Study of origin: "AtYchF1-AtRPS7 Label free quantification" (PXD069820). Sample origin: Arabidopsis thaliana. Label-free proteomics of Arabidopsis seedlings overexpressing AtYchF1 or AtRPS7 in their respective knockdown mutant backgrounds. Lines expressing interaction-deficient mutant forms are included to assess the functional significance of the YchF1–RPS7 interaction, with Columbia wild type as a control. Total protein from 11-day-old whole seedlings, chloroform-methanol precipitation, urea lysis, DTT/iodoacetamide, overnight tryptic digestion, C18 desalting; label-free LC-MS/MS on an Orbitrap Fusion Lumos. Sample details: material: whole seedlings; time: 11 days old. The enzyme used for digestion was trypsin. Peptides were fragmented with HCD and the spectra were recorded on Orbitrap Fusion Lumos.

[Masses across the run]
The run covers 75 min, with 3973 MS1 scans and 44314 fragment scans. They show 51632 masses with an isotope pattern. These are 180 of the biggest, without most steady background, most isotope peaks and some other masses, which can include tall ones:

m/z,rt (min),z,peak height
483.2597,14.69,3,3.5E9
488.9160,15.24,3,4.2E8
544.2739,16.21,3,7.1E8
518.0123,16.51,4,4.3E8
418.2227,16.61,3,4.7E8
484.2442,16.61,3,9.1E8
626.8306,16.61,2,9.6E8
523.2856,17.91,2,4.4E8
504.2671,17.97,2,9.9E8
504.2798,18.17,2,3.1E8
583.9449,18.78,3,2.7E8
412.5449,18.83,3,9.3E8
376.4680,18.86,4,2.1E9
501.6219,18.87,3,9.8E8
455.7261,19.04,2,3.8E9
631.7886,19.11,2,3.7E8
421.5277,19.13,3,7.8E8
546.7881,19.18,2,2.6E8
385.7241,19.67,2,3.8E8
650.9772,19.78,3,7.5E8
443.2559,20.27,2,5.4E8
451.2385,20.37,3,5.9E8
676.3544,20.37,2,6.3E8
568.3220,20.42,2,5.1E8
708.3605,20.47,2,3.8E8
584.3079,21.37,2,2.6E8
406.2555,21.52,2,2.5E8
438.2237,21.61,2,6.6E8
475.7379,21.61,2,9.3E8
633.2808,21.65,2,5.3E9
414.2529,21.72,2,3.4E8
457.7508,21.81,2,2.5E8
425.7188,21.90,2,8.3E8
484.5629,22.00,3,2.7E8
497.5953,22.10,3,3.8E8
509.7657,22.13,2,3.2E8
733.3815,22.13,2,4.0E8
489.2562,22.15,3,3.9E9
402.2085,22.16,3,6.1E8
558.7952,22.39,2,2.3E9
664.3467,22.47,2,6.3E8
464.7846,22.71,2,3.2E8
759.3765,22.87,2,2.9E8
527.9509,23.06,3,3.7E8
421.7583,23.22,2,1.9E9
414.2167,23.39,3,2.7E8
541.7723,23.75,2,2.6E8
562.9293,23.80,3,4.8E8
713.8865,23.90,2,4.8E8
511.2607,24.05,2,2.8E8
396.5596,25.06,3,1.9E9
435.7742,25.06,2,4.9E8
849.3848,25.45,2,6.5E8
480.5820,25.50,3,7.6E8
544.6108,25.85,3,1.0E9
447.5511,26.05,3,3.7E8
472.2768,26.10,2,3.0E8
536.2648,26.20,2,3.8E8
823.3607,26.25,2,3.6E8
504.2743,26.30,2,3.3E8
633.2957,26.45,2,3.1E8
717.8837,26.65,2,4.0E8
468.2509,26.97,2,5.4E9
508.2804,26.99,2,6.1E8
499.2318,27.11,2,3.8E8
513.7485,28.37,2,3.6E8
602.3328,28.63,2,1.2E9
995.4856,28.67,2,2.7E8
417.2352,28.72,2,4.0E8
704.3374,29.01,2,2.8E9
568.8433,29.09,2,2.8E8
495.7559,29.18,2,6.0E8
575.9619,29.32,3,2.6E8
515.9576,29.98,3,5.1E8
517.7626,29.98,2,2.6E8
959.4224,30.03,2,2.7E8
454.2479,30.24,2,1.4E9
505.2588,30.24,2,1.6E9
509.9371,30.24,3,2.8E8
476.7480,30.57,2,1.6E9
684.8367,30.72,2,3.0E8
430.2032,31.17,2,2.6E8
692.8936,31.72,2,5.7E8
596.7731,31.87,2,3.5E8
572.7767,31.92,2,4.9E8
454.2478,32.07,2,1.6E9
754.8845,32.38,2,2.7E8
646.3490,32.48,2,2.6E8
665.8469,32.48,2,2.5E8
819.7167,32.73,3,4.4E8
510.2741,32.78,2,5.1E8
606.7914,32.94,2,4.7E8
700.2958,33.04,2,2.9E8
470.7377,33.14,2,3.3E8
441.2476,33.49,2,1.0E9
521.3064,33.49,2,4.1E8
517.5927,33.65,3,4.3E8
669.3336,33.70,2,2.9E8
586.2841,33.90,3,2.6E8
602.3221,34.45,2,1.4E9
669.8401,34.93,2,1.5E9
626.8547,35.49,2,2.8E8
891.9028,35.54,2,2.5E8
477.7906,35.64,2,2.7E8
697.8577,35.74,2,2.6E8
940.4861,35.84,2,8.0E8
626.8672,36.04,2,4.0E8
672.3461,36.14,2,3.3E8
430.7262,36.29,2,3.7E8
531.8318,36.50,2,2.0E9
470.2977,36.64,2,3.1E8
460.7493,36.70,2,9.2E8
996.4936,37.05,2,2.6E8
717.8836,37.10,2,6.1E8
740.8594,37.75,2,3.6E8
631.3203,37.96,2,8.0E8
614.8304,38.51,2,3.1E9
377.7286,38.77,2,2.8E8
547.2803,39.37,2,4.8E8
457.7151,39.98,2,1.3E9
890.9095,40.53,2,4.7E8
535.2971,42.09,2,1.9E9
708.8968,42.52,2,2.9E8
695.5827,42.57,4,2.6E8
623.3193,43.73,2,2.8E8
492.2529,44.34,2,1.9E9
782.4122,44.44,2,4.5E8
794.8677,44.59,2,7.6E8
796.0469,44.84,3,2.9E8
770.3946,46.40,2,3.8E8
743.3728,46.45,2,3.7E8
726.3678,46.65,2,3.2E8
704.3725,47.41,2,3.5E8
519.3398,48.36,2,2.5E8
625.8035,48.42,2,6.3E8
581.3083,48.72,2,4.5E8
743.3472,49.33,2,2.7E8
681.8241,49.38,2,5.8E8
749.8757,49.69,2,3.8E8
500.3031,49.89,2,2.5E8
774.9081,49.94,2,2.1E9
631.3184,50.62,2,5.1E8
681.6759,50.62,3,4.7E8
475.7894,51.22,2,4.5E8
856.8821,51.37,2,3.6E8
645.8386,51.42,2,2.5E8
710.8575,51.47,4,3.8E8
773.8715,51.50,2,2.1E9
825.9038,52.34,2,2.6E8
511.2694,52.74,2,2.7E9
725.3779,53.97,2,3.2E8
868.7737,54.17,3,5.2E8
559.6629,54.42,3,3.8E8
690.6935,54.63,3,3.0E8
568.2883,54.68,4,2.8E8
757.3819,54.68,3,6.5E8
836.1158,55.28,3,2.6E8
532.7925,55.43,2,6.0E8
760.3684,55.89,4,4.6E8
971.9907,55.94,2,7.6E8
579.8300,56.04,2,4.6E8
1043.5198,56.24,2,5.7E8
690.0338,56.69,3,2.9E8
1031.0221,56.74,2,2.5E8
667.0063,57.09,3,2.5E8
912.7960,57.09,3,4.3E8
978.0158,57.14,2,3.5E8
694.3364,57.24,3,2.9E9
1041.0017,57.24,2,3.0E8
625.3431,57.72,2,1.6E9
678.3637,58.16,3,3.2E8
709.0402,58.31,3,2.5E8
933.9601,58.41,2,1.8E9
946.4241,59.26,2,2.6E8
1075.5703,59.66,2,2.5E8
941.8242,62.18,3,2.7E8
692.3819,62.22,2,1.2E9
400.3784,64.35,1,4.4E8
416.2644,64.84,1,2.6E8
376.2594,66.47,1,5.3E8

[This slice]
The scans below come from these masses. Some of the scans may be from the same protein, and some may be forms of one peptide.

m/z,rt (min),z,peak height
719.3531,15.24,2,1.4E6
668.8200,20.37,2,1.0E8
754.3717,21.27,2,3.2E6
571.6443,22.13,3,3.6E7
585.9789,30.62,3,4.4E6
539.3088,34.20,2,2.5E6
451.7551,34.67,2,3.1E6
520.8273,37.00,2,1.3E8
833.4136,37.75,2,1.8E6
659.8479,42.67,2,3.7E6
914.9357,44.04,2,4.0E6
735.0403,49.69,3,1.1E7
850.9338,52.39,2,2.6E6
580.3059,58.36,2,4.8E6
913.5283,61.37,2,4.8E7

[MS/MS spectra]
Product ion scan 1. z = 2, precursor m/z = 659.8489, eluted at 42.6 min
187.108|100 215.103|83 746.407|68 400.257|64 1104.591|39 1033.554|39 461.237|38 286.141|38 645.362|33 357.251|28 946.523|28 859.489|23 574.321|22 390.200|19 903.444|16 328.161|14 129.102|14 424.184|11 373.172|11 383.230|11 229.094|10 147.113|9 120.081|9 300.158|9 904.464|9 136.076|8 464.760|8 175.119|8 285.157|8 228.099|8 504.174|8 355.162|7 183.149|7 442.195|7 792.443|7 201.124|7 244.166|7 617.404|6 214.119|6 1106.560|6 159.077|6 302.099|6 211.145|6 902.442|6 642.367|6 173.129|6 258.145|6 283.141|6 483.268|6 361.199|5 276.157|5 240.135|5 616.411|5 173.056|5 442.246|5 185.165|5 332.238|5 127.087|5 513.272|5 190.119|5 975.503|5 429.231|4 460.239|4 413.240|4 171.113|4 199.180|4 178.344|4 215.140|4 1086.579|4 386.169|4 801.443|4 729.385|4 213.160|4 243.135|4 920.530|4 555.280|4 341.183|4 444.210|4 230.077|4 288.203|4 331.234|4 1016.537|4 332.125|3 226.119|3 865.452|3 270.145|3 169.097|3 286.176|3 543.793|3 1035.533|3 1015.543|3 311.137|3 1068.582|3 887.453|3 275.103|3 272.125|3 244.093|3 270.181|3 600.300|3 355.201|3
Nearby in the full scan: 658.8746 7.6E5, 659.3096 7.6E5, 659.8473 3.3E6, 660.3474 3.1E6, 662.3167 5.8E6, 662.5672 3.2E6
Sequence: DVASSITAIANEK, probability 0.99
Source protein: Eukaryotic translation initiation factor 3 subunit J (At5g37475, Q8GRX2)
Matched peaks:
- 147.113: y1+
- 276.157: y2+
- 390.200: y3+
- 461.237: y4+
- 574.321: y5+
- 645.362: y6+
- 746.407: y7+
- 859.489: y8+
- 946.523: y9+
- 1033.554: y10+
- 1104.591: y11+
- 215.103: b2+
- 286.141: b3+
- 373.172: b4+
- 129.102: y1-H2O+
- 444.210: y4-NH3+
- 729.385: y7-NH3+
- 464.760: y9-H2O++
- 1015.543: y10-H2O+
- 1016.537: y10-NH3+
- 1086.579: y11-H2O+
- 543.793: y11-H2O++
- 355.162: b4-H2O+
- 442.195: b5-H2O+
- 555.280: b6-H2O+
- 187.108: a2+
- 258.145: a3+
- 159.077: int. AS
- 171.113: int. VA
- 173.129: int. SI-CO
- 201.124: int. SI
- 215.140: int. IT
- 244.093: int. NE
- 286.176: int. ITA

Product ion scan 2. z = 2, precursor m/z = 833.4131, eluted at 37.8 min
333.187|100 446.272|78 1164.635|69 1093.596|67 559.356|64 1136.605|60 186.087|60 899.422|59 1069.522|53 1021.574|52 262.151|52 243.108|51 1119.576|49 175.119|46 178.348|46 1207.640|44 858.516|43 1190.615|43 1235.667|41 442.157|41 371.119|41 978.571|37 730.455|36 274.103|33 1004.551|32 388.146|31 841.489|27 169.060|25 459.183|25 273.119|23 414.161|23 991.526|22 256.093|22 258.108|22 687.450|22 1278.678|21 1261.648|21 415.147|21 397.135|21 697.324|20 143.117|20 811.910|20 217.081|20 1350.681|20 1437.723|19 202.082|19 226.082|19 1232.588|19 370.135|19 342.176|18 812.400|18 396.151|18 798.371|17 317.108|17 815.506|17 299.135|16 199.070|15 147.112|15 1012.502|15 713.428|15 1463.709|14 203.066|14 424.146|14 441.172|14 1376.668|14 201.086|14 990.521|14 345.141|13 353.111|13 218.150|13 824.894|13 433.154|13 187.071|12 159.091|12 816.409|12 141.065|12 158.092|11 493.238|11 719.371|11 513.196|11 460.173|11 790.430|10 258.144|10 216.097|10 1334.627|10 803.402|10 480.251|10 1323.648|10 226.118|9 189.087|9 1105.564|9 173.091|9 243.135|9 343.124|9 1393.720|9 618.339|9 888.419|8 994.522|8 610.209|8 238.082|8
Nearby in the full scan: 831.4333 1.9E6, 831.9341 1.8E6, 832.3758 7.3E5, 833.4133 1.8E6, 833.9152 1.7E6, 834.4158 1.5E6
Sequence: ANSDAADYQK(carb)LLASR, probability 0.90
Source protein: Small ribosomal subunit protein eS6y (RPS6B, P51430) (or a close relative)
Matched peaks:
- 175.119: y1+
- 262.151: y2+
- 333.187: y3+
- 446.272: y4+
- 559.356: y5+
- 730.455: y6+
- 858.516: y7+
- 1021.574: y8+
- 1136.605: y9+
- 1207.640: y10+
- 1278.678: y11+
- 186.087: b2+
- 273.119: b3+
- 388.146: b4+
- 459.183: b5+
- 713.428: y6-NH3+
- 841.489: y7-NH3+
- 1004.551: y8-NH3+
- 1119.576: y9-NH3+
- 1190.615: y10-NH3+
- 1261.648: y11-NH3+
- 1376.668: y12-NH3+
- 1463.709: y13-NH3+
- 169.060: b2-NH3+
- 256.093: b3-NH3+
- 370.135: b4-H2O+
- 371.119: b4-NH3+
- 441.172: b5-H2O+
- 442.157: b5-NH3+
- 513.196: b6-NH3+
- 158.092: a2+
- 824.894: p-NH3++
- 187.071: int. DA
- 202.082: int. NS
- 203.066: int. SD
- 258.108: int. DAA
- 274.103: int. SDA
- 317.108: int. NSD
- 345.141: int. SDAA

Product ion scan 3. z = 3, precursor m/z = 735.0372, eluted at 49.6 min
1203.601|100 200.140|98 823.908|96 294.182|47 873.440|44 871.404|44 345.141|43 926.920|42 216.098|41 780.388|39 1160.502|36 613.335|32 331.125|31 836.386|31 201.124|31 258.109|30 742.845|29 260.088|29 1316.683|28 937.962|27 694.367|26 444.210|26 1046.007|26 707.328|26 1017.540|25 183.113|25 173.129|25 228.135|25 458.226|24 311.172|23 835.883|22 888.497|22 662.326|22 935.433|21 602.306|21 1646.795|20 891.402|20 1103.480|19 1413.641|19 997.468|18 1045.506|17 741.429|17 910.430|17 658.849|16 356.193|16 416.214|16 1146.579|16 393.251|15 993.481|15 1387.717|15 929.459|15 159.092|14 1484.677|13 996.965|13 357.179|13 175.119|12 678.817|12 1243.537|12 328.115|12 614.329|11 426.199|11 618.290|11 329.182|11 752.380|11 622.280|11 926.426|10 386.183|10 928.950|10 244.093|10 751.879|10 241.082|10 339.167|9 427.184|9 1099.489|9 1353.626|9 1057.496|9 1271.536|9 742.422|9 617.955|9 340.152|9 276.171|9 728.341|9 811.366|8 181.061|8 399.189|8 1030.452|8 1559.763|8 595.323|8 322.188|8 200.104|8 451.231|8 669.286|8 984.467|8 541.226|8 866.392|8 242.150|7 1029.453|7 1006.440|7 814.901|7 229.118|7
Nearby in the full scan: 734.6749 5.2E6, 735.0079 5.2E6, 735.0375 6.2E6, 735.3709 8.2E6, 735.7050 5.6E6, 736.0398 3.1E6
Sequence: ISQEVSGDALGEEFKGYVFK, probability 0.50; LSQEVSGDALGEEFKGYVFK, probability 0.50
I/L variants: identical fragment masses.
Source protein: Small ribosomal subunit protein eS6y (RPS6B, P51430) (or a close relative)
Matched peaks (first sequence):
- 294.182: y2+
- 393.251: y3+
- 613.335: y5+
- 741.429: y6+
- 888.497: y7+
- 1017.540: y8+
- 1146.579: y9+
- 1203.601: y10+
- 602.306: y10++
- 1316.683: y11+
- 658.849: y11++
- 1387.717: y12+
- 694.367: y12++
- 751.879: y13++
- 1559.763: y14+
- 780.388: y14++
- 1646.795: y15+
- 823.908: y15++
- 873.440: y16++
- 937.962: y17++
- 1045.506: y19++
- 201.124: b2+
- 329.182: b3+
- 458.226: b4+
- 276.171: y2-H2O+
- 814.901: y15-H2O++
- 928.950: y17-H2O++
- 929.459: y17-NH3++
- 993.481: y18-NH3++
- 183.113: b2-H2O+
- 311.172: b3-H2O+
- 173.129: a2+
- 216.098: int. SQ
- 229.118: int. EV
- 242.150: int. ALG
- 244.093: int. GDA
- 258.109: int. QE
- 260.088: int. SGD
- 331.125: int. SGDA
- 339.167: int. QEV-H2O
- 345.141: int. SQE
- 357.179: int. QEV
- 444.210: int. SQEV
- 752.380: y13++ isotope
- 1046.007: y19++ isotope

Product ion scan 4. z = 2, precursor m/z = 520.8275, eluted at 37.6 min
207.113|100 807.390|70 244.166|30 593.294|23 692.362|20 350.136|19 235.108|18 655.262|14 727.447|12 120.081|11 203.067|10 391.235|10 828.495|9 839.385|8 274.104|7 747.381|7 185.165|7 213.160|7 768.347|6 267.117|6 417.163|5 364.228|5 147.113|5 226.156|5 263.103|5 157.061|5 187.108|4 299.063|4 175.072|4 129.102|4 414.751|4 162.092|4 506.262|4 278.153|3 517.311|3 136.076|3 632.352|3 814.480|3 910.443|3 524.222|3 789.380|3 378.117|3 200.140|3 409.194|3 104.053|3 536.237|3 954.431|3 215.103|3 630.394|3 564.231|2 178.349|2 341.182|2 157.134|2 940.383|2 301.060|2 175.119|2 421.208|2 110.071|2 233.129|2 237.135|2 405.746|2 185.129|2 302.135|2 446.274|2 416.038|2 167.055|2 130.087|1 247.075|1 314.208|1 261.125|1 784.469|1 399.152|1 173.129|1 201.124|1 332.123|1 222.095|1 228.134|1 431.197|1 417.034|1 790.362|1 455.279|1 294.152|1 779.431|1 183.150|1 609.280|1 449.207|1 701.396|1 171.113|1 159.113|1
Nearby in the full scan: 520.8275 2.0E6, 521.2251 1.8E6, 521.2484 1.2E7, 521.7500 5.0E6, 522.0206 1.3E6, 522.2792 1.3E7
Sequence: LVTPLTLQR, probability 0.90
Source protein: Small ribosomal subunit protein eS6y (RPS6B, P51430) (or a close relative)
Matched peaks:
- 175.119: y1+
- 517.311: y4+
- 630.394: y5+
- 727.447: y6+
- 364.228: y6++
- 828.495: y7+
- 414.751: y7++
- 213.160: b2+
- 314.208: b3+
- 405.746: y7-H2O++
- 455.279: y8-H2O++
- 185.165: a2+
Further peaks fit a co-eluting peptide: SFDVSDFPK (2+, m/z 521.25): y1+ 147.113, b2+ 235.108, y2+ 244.166, b3+ 350.136, y3+ 391.235, b4+ 449.207, y4+ 506.262, b5+ 536.237, y5+ 593.294, y6+ 692.362, y7+ 807.390

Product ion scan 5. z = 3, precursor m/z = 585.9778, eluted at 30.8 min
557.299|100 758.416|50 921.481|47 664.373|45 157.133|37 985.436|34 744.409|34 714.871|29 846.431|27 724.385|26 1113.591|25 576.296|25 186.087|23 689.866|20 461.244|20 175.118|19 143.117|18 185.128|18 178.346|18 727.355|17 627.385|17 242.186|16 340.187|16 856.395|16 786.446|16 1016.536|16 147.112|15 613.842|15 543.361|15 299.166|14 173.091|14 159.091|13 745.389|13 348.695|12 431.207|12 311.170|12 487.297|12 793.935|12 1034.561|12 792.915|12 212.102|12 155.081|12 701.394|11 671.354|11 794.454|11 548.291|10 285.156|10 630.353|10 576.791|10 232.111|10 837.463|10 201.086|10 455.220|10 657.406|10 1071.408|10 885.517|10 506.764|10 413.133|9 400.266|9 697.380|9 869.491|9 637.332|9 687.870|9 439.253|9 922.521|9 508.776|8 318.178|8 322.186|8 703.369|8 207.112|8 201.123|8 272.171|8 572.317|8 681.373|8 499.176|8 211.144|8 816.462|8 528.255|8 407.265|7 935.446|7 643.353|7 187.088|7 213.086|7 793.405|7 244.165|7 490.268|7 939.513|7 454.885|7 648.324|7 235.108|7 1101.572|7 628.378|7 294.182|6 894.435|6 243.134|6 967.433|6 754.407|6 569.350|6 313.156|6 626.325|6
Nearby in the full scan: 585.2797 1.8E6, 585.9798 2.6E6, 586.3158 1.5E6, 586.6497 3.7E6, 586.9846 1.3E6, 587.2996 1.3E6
Sequence: K(carb)GVSDLPGLTDTEKPR, probability 0.65; (carb)-KGVSDLPGLTDTEKPR, probability 0.25
Localization is not certain.
Source protein: Small ribosomal subunit protein eS6y (RPS6B, P51430)
Matched peaks (first sequence):
- 175.118: y1+
- 272.171: y2+
- 400.266: y3+
- 630.353: y5+
- 745.389: y6+
- 846.431: y7+
- 1016.536: y9+
- 508.776: y9++
- 1113.591: y10+
- 557.299: y10++
- 613.842: y11++
- 671.354: y12++
- 714.871: y13++
- 792.915: y15++
- 548.291: y10-H2O++
- 212.102: b2-NH3+
- 311.170: b3-NH3+

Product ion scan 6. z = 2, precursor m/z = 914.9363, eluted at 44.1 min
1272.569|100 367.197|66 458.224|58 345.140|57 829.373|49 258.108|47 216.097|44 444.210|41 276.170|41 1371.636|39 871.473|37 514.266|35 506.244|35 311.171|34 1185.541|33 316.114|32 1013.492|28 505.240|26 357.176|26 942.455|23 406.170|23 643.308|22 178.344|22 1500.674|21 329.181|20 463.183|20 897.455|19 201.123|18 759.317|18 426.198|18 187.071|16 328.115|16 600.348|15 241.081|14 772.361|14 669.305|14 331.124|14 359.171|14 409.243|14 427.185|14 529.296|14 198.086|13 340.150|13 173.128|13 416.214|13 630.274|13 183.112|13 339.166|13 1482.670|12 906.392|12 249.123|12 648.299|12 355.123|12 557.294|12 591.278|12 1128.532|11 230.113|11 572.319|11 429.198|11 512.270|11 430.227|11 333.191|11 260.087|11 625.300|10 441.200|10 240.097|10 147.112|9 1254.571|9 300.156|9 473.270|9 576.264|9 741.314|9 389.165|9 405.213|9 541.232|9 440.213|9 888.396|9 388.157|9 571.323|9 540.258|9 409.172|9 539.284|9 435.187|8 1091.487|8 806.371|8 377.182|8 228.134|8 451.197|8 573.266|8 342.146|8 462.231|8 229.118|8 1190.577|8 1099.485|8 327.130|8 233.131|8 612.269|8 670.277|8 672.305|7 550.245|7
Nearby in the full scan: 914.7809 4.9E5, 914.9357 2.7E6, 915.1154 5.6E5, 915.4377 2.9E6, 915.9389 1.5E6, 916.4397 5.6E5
Sequence: ISQEVSGDALGEEFKGY, probability 0.50; LSQEVSGDALGEEFKGY, probability 0.50
I/L variants: identical fragment masses.
Source protein: Small ribosomal subunit protein eS6y (RPS6B, P51430) (or a close relative)
Matched peaks (first sequence):
- 367.197: y3+
- 514.266: y4+
- 643.308: y5+
- 829.373: y7+
- 942.455: y8+
- 1013.492: y9+
- 1185.541: y11+
- 1272.569: y12+
- 1371.636: y13+
- 1500.674: y14+
- 201.123: b2+
- 329.181: b3+
- 458.224: b4+
- 557.294: b5+
- 625.300: y5-H2O+
- 1254.571: y12-H2O+
- 1482.670: y14-H2O+
- 183.112: b2-H2O+
- 311.171: b3-H2O+
- 440.213: b4-H2O+
- 441.200: b4-NH3+
- 539.284: b5-H2O+
- 173.128: a2+
- 430.227: a4+
- 529.296: a5+
- 260.087: int. SGD
- 300.156: int. DAL
- 316.114: int. GEE
- 327.130: int. SQE-H2O
- 331.124: int. SGDA
- 333.191: int. FKG
- 339.166: int. QEV-H2O
- 345.140: int. SQE
- 357.176: int. QEV
- 405.213: int. EFK
- 429.198: int. LGEE
- 444.210: int. SQEV
- 462.231: int. EFKG
- 463.183: int. GEEF

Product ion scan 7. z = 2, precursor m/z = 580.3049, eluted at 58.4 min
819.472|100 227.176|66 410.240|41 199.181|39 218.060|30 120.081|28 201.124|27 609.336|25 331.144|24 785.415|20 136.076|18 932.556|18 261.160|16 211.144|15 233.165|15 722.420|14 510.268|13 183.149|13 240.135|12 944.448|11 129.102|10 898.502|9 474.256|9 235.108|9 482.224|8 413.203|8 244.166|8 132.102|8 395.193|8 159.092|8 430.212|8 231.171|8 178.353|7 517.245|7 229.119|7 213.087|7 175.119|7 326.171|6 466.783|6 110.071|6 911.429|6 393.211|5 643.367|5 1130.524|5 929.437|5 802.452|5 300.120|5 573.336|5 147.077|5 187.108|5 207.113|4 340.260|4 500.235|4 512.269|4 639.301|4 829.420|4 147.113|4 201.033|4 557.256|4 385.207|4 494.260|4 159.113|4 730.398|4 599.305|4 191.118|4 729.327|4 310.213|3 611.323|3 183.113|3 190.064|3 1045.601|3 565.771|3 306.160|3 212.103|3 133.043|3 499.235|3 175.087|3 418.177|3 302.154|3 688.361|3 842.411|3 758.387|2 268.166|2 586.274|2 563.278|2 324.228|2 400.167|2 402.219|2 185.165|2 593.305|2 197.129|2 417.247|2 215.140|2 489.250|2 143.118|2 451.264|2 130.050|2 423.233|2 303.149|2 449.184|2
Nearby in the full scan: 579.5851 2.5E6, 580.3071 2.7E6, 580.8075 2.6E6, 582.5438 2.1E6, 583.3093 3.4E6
Sequence: GC(cam)IVSPDLSVL, probability 0.90
Source protein: Small ribosomal subunit protein eS6y (RPS6B, P51430) (or a close relative)
Matched peaks:
- 132.102: y1+
- 231.171: y2+
- 643.367: y6+
- 730.398: y7+
- 218.060: b2+
- 331.144: b3+
- 430.212: b4+
- 517.245: b5+
- 729.327: b7+
- 842.411: b8+
- 929.437: b9+
- 499.235: b5-H2O+
- 911.429: b9-H2O+
- 190.064: a2+
- 303.149: a3+
- 402.219: a4+
- 489.250: a5+
- 133.043: imm. C(cam)

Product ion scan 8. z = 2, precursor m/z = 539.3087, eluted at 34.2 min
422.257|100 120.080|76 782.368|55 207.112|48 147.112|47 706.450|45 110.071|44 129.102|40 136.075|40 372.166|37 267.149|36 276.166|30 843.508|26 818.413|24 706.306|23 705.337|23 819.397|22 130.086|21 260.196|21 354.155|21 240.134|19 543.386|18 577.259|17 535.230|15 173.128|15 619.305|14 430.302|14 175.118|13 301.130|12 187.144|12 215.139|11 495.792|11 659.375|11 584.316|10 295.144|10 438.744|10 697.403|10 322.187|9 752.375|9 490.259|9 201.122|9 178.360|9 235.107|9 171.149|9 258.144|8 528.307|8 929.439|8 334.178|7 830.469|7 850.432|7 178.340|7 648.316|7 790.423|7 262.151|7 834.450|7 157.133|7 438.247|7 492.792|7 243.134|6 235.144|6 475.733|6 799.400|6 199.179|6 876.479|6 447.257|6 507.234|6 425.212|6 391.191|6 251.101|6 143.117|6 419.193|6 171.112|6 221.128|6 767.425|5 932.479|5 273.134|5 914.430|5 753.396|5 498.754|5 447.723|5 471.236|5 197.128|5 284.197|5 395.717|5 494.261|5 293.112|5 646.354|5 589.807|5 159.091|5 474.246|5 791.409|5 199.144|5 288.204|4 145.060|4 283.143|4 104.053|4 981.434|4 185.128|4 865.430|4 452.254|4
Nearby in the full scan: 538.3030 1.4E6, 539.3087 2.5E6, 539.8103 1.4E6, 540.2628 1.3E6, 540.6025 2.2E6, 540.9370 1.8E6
Sequence: SFHYIGLLK, probability 0.99
Source protein: Eukaryotic translation initiation factor 3 subunit J (At5g37475, Q8GRX2)
Matched peaks:
- 147.112: y1+
- 260.196: y2+
- 430.302: y4+
- 543.386: y5+
- 706.450: y6+
- 843.508: y7+
- 422.257: y7++
- 495.792: y8++
- 235.107: b2+
- 372.166: b3+
- 535.230: b4+
- 648.316: b5+
- 705.337: b6+
- 818.413: b7+
- 129.102: y1-H2O+
- 130.086: y1-NH3+
- 354.155: b3-H2O+
- 207.112: a2+
- 507.234: a4+
- 790.423: a7+
- 143.117: int. IG-CO
- 171.112: int. IG
- 273.134: int. HY-CO
- 284.197: int. IGL
- 301.130: int. HY
- 334.178: int. YIG
- 447.257: int. YIGL
- 471.236: int. HYIG
- 110.071: imm. H
- 120.080: imm. F
- 136.075: imm. Y

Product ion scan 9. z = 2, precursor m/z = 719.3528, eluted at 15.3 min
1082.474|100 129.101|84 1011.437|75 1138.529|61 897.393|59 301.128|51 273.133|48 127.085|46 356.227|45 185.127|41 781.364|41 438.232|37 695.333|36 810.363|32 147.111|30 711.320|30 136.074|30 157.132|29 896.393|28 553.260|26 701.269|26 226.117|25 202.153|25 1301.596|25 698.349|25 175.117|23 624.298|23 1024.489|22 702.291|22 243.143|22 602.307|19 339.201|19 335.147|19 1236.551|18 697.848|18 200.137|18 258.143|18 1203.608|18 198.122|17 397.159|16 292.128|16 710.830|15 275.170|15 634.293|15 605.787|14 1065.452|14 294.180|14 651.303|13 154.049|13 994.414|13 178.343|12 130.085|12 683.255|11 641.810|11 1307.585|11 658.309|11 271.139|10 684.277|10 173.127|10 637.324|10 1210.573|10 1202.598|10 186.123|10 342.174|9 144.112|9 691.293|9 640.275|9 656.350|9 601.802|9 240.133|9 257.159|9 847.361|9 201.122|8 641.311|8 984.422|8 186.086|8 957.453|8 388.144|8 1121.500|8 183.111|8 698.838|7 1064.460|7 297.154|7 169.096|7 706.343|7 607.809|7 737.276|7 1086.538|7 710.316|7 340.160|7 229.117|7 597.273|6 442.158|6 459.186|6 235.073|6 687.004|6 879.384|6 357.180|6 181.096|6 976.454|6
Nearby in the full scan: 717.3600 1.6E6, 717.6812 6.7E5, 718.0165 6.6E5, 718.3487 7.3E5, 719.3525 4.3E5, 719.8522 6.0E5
Sequence: IAK(carb)ANSDAADYQK, probability 0.85; (carb)-IAKANSDAADYQK, probability 0.05
Localization is not certain.
Source protein: Small ribosomal subunit protein eS6y (RPS6B, P51430) (or a close relative)
Matched peaks (first sequence):
- 147.111: y1+
- 275.170: y2+
- 438.232: y3+
- 553.260: y4+
- 624.298: y5+
- 695.333: y6+
- 810.363: y7+
- 897.393: y8+
- 1011.437: y9+
- 1082.474: y10+
- 185.127: b2+
- 356.227: b3+
- 129.101: y1-H2O+
- 130.085: y1-NH3+
- 257.159: y2-H2O+
- 258.143: y2-NH3+
- 879.384: y8-H2O+
- 994.414: y9-NH3+
- 1064.460: y10-H2O+
- 1065.452: y10-NH3+
- 1236.551: y11-NH3+
- 1307.585: y12-NH3+
- 339.201: b3-NH3+
- 157.132: a2+
- 710.830: p-NH3++
- 388.144: int. ANSD
- 136.074: imm. Y

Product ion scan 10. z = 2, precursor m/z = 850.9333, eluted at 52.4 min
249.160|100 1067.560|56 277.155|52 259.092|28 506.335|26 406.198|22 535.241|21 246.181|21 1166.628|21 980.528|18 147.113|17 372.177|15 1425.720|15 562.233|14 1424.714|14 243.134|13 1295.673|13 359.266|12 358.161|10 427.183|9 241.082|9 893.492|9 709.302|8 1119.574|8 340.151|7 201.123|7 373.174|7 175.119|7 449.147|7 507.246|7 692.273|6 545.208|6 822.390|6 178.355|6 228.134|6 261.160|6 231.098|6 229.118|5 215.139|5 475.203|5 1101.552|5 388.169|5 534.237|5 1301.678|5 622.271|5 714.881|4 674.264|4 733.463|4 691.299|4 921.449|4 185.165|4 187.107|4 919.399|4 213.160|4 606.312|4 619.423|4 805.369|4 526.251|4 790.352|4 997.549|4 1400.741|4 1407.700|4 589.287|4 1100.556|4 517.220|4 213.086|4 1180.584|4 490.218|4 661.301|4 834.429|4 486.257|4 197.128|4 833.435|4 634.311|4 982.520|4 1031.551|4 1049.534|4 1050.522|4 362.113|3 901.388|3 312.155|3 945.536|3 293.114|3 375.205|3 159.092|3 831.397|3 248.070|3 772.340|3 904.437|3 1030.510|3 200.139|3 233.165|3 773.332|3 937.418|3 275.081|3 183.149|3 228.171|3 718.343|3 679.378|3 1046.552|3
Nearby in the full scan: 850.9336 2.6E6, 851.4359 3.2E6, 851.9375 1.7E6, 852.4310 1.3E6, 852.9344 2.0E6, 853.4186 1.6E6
Sequence: YLEEVSSC(cam)NIFIVK, probability 0.99
Source protein: Branched-chain-amino-acid aminotransferase 3, chloroplastic (BCAT3, Q9M401) (or a close relative)
Matched peaks:
- 147.113: y1+
- 246.181: y2+
- 359.266: y3+
- 506.335: y4+
- 619.423: y5+
- 733.463: y6+
- 893.492: y7+
- 980.528: y8+
- 1067.560: y9+
- 1166.628: y10+
- 1295.673: y11+
- 1424.714: y12+
- 277.155: b2+
- 406.198: b3+
- 535.241: b4+
- 634.311: b5+
- 228.171: y2-H2O+
- 249.160: a2+
- 507.246: a4+
- 606.312: a5+
- 185.165: int. IV-CO
- 187.107: int. VS
- 200.139: int. NI-CO
- 201.123: int. EV-CO
- 213.160: int. IV
- 215.139: int. LE-CO
- 228.134: int. NI
- 229.118: int. EV
- 231.098: int. EE-CO
- 233.165: int. IF-CO
- 241.082: int. EE-H2O
- 243.134: int. LE
- 248.070: int. SC(cam)
- 259.092: int. EE
- 261.160: int. IF
- 275.081: int. C(cam)N
- 340.151: int. EEV-H2O
- 358.161: int. EEV
- 362.113: int. SC(cam)N
- 372.177: int. LEE
- 375.205: int. NIF
- 449.147: int. SSC(cam)N
- 1425.720: y12+ isotope

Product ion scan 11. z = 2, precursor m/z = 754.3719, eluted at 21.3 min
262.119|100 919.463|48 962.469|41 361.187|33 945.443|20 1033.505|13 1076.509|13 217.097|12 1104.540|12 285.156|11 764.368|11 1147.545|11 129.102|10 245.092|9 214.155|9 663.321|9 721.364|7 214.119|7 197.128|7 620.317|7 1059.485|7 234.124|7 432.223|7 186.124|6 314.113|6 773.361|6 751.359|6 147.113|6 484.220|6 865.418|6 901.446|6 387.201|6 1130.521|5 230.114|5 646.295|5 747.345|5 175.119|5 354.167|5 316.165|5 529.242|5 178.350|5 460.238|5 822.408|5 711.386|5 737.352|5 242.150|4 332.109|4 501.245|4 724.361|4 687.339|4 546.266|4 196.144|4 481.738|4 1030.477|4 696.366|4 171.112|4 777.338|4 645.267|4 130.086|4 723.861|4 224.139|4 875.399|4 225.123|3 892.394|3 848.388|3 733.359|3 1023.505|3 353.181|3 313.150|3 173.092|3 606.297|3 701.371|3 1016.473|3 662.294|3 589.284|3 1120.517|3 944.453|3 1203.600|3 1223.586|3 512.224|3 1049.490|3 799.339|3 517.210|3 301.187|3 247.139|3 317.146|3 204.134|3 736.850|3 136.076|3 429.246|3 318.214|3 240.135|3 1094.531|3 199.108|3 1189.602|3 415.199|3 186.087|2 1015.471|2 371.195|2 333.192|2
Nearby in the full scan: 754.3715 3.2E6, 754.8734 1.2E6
Sequence: FNVANPTTGC(cam)QK(carb)K, probability 0.90
Source protein: Small ribosomal subunit protein eS6y (RPS6B, P51430) (or a close relative)
Matched peaks:
- 147.113: y1+
- 318.214: y2+
- 606.297: y4+
- 663.321: y5+
- 764.368: y6+
- 865.418: y7+
- 962.469: y8+
- 481.738: y8++
- 1076.509: y9+
- 1147.545: y10+
- 262.119: b2+
- 361.187: b3+
- 432.223: b4+
- 546.266: b5+
- 129.102: y1-H2O+
- 130.086: y1-NH3+
- 301.187: y2-NH3+
- 429.246: y3-NH3+
- 589.284: y4-NH3+
- 646.295: y5-NH3+
- 747.345: y6-NH3+
- 848.388: y7-NH3+
- 944.453: y8-H2O+
- 945.443: y8-NH3+
- 1059.485: y9-NH3+
- 1130.521: y10-NH3+
- 245.092: b2-NH3+
- 415.199: b4-NH3+
- 529.242: b5-NH3+
- 234.124: a2+
- 333.192: a3+
- 171.112: int. VA
- 186.087: int. AN
- 186.124: int. NV-CO
- 199.108: int. PT
- 214.119: int. NV
- 285.156: int. NVA
- 313.150: int. NPT
- 517.210: int. PTTGC(cam)
- 645.267: int. PTTGC(cam)Q

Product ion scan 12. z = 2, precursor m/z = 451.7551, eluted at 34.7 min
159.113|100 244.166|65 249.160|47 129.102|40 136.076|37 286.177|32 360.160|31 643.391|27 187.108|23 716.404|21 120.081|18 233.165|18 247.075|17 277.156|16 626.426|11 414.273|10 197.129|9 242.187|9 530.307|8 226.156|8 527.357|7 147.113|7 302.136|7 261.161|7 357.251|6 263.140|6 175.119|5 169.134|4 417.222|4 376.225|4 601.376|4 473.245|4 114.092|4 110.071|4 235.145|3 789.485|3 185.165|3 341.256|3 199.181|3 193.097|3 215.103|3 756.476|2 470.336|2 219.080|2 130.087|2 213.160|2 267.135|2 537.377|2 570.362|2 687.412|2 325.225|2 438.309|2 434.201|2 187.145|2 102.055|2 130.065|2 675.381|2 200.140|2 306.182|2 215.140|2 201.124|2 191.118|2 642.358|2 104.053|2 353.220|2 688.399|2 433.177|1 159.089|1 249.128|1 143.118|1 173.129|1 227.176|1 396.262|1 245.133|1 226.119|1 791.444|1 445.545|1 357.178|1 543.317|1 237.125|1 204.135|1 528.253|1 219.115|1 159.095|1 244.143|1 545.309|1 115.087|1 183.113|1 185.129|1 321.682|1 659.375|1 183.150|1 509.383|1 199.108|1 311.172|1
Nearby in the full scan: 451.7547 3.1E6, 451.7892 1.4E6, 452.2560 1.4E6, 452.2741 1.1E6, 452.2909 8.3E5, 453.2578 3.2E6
Sequence: SVDMLIPK, probability 0.99
Source protein: Eukaryotic translation initiation factor 3 subunit J (At5g37475, Q8GRX2)
Matched peaks:
- 147.113: y1+
- 244.166: y2+
- 357.251: y3+
- 470.336: y4+
- 601.376: y5+
- 716.404: y6+
- 187.108: b2+
- 302.136: b3+
- 433.177: b4+
- 129.102: y1-H2O+
- 130.087: y1-NH3+
- 226.156: y2-H2O+
- 528.253: b5-H2O+
- 159.113: a2+
- 360.160: int. DML
- 473.245: int. DMLI
- 104.053: imm. M
Further peaks fit a co-eluting peptide: LYVLKPVA (2+, m/z 451.79): b2+ 277.156, y3+ 286.177, b3+ 376.225, y4+ 414.273, y5+ 527.357, y6+ 626.426, y7+ 789.485

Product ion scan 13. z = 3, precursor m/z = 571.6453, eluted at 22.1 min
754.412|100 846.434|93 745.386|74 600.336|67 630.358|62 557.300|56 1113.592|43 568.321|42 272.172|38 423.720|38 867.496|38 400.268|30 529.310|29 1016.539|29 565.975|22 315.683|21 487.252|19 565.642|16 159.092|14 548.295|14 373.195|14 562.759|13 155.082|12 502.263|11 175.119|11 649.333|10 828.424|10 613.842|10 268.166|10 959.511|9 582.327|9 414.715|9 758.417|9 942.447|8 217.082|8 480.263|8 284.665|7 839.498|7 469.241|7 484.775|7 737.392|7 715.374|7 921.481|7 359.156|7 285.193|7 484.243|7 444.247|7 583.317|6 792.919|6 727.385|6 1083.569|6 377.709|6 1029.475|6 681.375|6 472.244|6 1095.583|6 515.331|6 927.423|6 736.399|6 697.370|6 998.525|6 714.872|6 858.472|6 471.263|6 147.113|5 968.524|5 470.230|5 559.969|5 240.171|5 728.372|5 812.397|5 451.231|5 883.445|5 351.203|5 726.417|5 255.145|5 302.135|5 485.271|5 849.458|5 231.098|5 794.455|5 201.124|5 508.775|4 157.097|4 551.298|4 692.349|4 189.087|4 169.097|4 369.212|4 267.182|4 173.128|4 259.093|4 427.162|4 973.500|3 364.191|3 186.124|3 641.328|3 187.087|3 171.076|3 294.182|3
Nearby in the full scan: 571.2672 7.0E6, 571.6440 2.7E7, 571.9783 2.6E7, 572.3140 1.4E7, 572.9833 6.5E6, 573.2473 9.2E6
Sequence: KGVSDLPGLTDTEKPR, probability 0.99
Source protein: Small ribosomal subunit protein eS6y (RPS6B, P51430)
Matched peaks:
- 175.119: y1+
- 272.172: y2+
- 400.268: y3+
- 529.310: y4+
- 630.358: y5+
- 315.683: y5++
- 745.386: y6+
- 373.195: y6++
- 846.434: y7+
- 423.720: y7++
- 959.511: y8+
- 480.263: y8++
- 1016.539: y9+
- 508.775: y9++
- 1113.592: y10+
- 557.300: y10++
- 613.842: y11++
- 714.872: y13++
- 792.919: y15++
- 186.124: b2+
- 285.193: b3+
- 487.252: b5+
- 600.336: b6+
- 754.412: b8+
- 377.709: b8++
- 867.496: b9+
- 484.775: b10++
- 1083.569: b11+
- 255.145: y2-NH3+
- 364.191: y6-H2O++
- 828.424: y7-H2O+
- 414.715: y7-H2O++
- 998.525: y9-H2O+
- 1095.583: y10-H2O+
- 548.295: y10-H2O++
- 169.097: b2-NH3+
- 267.182: b3-H2O+
- 268.166: b3-NH3+
- 469.241: b5-H2O+
- 470.230: b5-NH3+
- 582.327: b6-H2O+
- 736.399: b8-H2O+
- 726.417: a8+
- 839.498: a9+
- 565.642: p-H2O+++
- 565.975: p-NH3+++
- 155.082: int. PG
- 157.097: int. GV
- 189.087: int. TD-CO
- 217.082: int. TD
- 231.098: int. TE
- 302.135: int. VSD
- 359.156: int. GVSD
- 369.212: int. PGLT
- 484.243: int. PGLTD
- 715.374: y13++ isotope

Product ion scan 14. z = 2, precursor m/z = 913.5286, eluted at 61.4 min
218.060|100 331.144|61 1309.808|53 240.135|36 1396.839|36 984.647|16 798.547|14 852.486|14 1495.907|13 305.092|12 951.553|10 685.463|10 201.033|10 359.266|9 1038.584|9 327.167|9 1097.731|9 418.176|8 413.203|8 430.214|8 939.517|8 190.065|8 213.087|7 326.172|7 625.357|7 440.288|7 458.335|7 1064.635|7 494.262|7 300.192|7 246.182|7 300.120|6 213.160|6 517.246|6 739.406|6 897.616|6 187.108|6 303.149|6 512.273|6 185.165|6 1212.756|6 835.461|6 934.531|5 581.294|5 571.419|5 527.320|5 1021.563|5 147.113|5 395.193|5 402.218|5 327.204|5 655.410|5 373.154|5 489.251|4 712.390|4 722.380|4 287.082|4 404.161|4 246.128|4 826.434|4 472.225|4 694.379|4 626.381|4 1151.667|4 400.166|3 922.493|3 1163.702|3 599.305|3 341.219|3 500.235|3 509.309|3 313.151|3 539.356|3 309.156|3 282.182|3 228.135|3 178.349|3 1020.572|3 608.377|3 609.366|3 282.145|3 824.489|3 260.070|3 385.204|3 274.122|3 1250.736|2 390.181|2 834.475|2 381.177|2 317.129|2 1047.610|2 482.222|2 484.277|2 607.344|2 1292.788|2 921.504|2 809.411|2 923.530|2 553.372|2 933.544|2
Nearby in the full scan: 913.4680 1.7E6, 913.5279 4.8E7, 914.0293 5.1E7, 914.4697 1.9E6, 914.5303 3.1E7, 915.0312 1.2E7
Compared with scan 7, this peptide measures about 666.45 Da heavier. The peaks in common include scan 7's b2+, b3+, b4+ and b5+. Shifted by that mass: scan 7's y1+ to 798.547 (y7+ here), y2+ to 897.616 (y8+ here), y6+ to 1309.808 (y12+ here), y7+ to 1396.839 (y13+ here).
Sequence: GC(cam)IVSPDLSVLNLVIVK, probability 0.99
Source protein: Small ribosomal subunit protein eS6y (RPS6B, P51430) (or a close relative)
Matched peaks:
- 147.113: y1+
- 246.182: y2+
- 359.266: y3+
- 458.335: y4+
- 571.419: y5+
- 685.463: y6+
- 798.547: y7+
- 897.616: y8+
- 984.647: y9+
- 1097.731: y10+
- 1212.756: y11+
- 1309.808: y12+
- 655.410: y12++
- 1396.839: y13+
- 1495.907: y14+
- 218.060: b2+
- 331.144: b3+
- 430.214: b4+
- 517.246: b5+
- 1292.788: y12-NH3+
- 190.065: a2+
- 303.149: a3+
- 402.218: a4+
- 489.251: a5+
- 185.165: int. IV-CO
- 187.108: int. VS
- 213.087: int. PD
- 213.160: int. IV
- 228.135: int. LN
- 246.128: int. C(cam)I-CO
- 274.122: int. C(cam)I
- 282.182: int. IVS-H2O
- 300.120: int. SPD
- 300.192: int. IVS
- 326.172: int. PDL
- 327.204: int. VLN
- 341.219: int. LNL
- 413.203: int. SPDL
- 440.288: int. VLNL
- 512.273: int. PDLSV
- 625.357: int. PDLSVL

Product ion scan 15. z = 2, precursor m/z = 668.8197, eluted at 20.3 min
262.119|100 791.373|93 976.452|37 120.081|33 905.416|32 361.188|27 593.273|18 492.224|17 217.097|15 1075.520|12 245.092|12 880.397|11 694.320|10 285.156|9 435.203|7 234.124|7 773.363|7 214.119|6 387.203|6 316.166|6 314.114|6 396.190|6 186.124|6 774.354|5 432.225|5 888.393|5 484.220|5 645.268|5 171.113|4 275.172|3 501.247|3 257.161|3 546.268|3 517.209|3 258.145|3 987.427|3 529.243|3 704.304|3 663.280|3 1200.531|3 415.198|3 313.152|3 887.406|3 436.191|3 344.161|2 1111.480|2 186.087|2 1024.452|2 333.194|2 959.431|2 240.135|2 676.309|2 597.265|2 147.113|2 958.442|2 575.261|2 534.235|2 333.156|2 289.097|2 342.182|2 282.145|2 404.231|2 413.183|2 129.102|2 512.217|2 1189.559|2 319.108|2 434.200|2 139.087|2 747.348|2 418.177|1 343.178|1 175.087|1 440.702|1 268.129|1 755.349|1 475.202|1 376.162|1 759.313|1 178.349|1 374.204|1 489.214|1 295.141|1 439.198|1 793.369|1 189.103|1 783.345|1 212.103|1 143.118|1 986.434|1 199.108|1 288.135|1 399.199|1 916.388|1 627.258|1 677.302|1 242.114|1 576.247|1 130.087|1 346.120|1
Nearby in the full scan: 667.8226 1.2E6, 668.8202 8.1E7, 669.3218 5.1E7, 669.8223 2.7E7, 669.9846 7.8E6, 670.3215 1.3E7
Compared with scan 11, the neutral mass is about 171.10 Da lighter. Shared peaks include that scan's b2+, b3+, b4+, b5+ and y1+. Moved by the same mass: scan 11's y4+ to 435.203 (y3+ here), y5+ to 492.224 (y4+ here), y6+ to 593.273 (y5+ here), y7+ to 694.320 (y6+ here), y8+ to 791.373 (y7+ here).
Sequence: FNVANPTTGC(cam)QK, probability 0.99
Source protein: Small ribosomal subunit protein eS6y (RPS6B, P51430) (or a close relative)
Matched peaks:
- 147.113: y1+
- 275.172: y2+
- 435.203: y3+
- 492.224: y4+
- 593.273: y5+
- 694.320: y6+
- 791.373: y7+
- 396.190: y7++
- 905.416: y8+
- 976.452: y9+
- 1075.520: y10+
- 1189.559: y11+
- 262.119: b2+
- 361.188: b3+
- 432.225: b4+
- 546.268: b5+
- 129.102: y1-H2O+
- 130.087: y1-NH3+
- 257.161: y2-H2O+
- 258.145: y2-NH3+
- 418.177: y3-NH3+
- 475.202: y4-NH3+
- 575.261: y5-H2O+
- 576.247: y5-NH3+
- 676.309: y6-H2O+
- 773.363: y7-H2O+
- 887.406: y8-H2O+
- 888.393: y8-NH3+
- 958.442: y9-H2O+
- 959.431: y9-NH3+
- 245.092: b2-NH3+
- 343.178: b3-H2O+
- 344.161: b3-NH3+
- 415.198: b4-NH3+
- 529.243: b5-NH3+
- 234.124: a2+
- 333.194: a3+
- 404.231: a4+
- 143.118: int. VA-CO
- 171.113: int. VA
- 186.087: int. AN
- 186.124: int. NV-CO
- 199.108: int. PT
- 212.103: int. NP
- 214.119: int. NV
- 285.156: int. NVA
- 289.097: int. C(cam)Q
- 295.141: int. NPT-H2O
- 313.152: int. NPT
- 319.108: int. TGC(cam)
- 346.120: int. GC(cam)Q
- 399.199: int. NVAN
- 517.209: int. PTTGC(cam)
- 645.268: int. PTTGC(cam)Q
- 120.081: imm. F

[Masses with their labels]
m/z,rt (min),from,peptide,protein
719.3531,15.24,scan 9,IAK(carb)ANSDAADYQK (site uncertain),RPS6B (or a close relative)
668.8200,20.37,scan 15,FNVANPTTGC(cam)QK,RPS6B (or a close relative)
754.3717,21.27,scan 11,FNVANPTTGC(cam)QK(carb)K,RPS6B (or a close relative)
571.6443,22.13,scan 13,KGVSDLPGLTDTEKPR,RPS6B
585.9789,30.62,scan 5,K(carb)GVSDLPGLTDTEKPR (site uncertain),RPS6B
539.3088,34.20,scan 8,SFHYIGLLK,Eukaryotic translation initiation factor 3 subunit J (Q8GRX2)
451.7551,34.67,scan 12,SVDMLIPK,Eukaryotic translation initiation factor 3 subunit J (Q8GRX2)
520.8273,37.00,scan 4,LVTPLTLQR,RPS6B (or a close relative)
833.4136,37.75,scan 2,ANSDAADYQK(carb)LLASR,RPS6B (or a close relative)
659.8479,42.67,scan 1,DVASSITAIANEK,Eukaryotic translation initiation factor 3 subunit J (Q8GRX2)
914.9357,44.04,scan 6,ISQEVSGDALGEEFKGY (I or L uncertain),RPS6B (or a close relative)
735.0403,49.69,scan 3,ISQEVSGDALGEEFKGYVFK (I or L uncertain),RPS6B (or a close relative)
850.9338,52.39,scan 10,YLEEVSSC(cam)NIFIVK,BCAT3 (or a close relative)
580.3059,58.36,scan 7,GC(cam)IVSPDLSVL,RPS6B (or a close relative)
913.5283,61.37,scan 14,GC(cam)IVSPDLSVLNLVIVK,RPS6B (or a close relative)

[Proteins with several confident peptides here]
- Scans 1, 8 and 12: 3 peptides of Eukaryotic translation initiation factor 3 subunit J (At5g37475, Q8GRX2). These scans cover residues 116-123, 145-153 and 170-182 of its 225 residues.
- Scans 2, 3, 4, 5, 6, 7, 9, 11, 13, 14 and 15: 10 peptides of Small ribosomal subunit protein eS6y (RPS6B, P51430). These scans cover residues 3-15, 32-51, 101-133, 183-191 and 203-220 of its 249 residues. 9 of the peptides could also come from a close relative.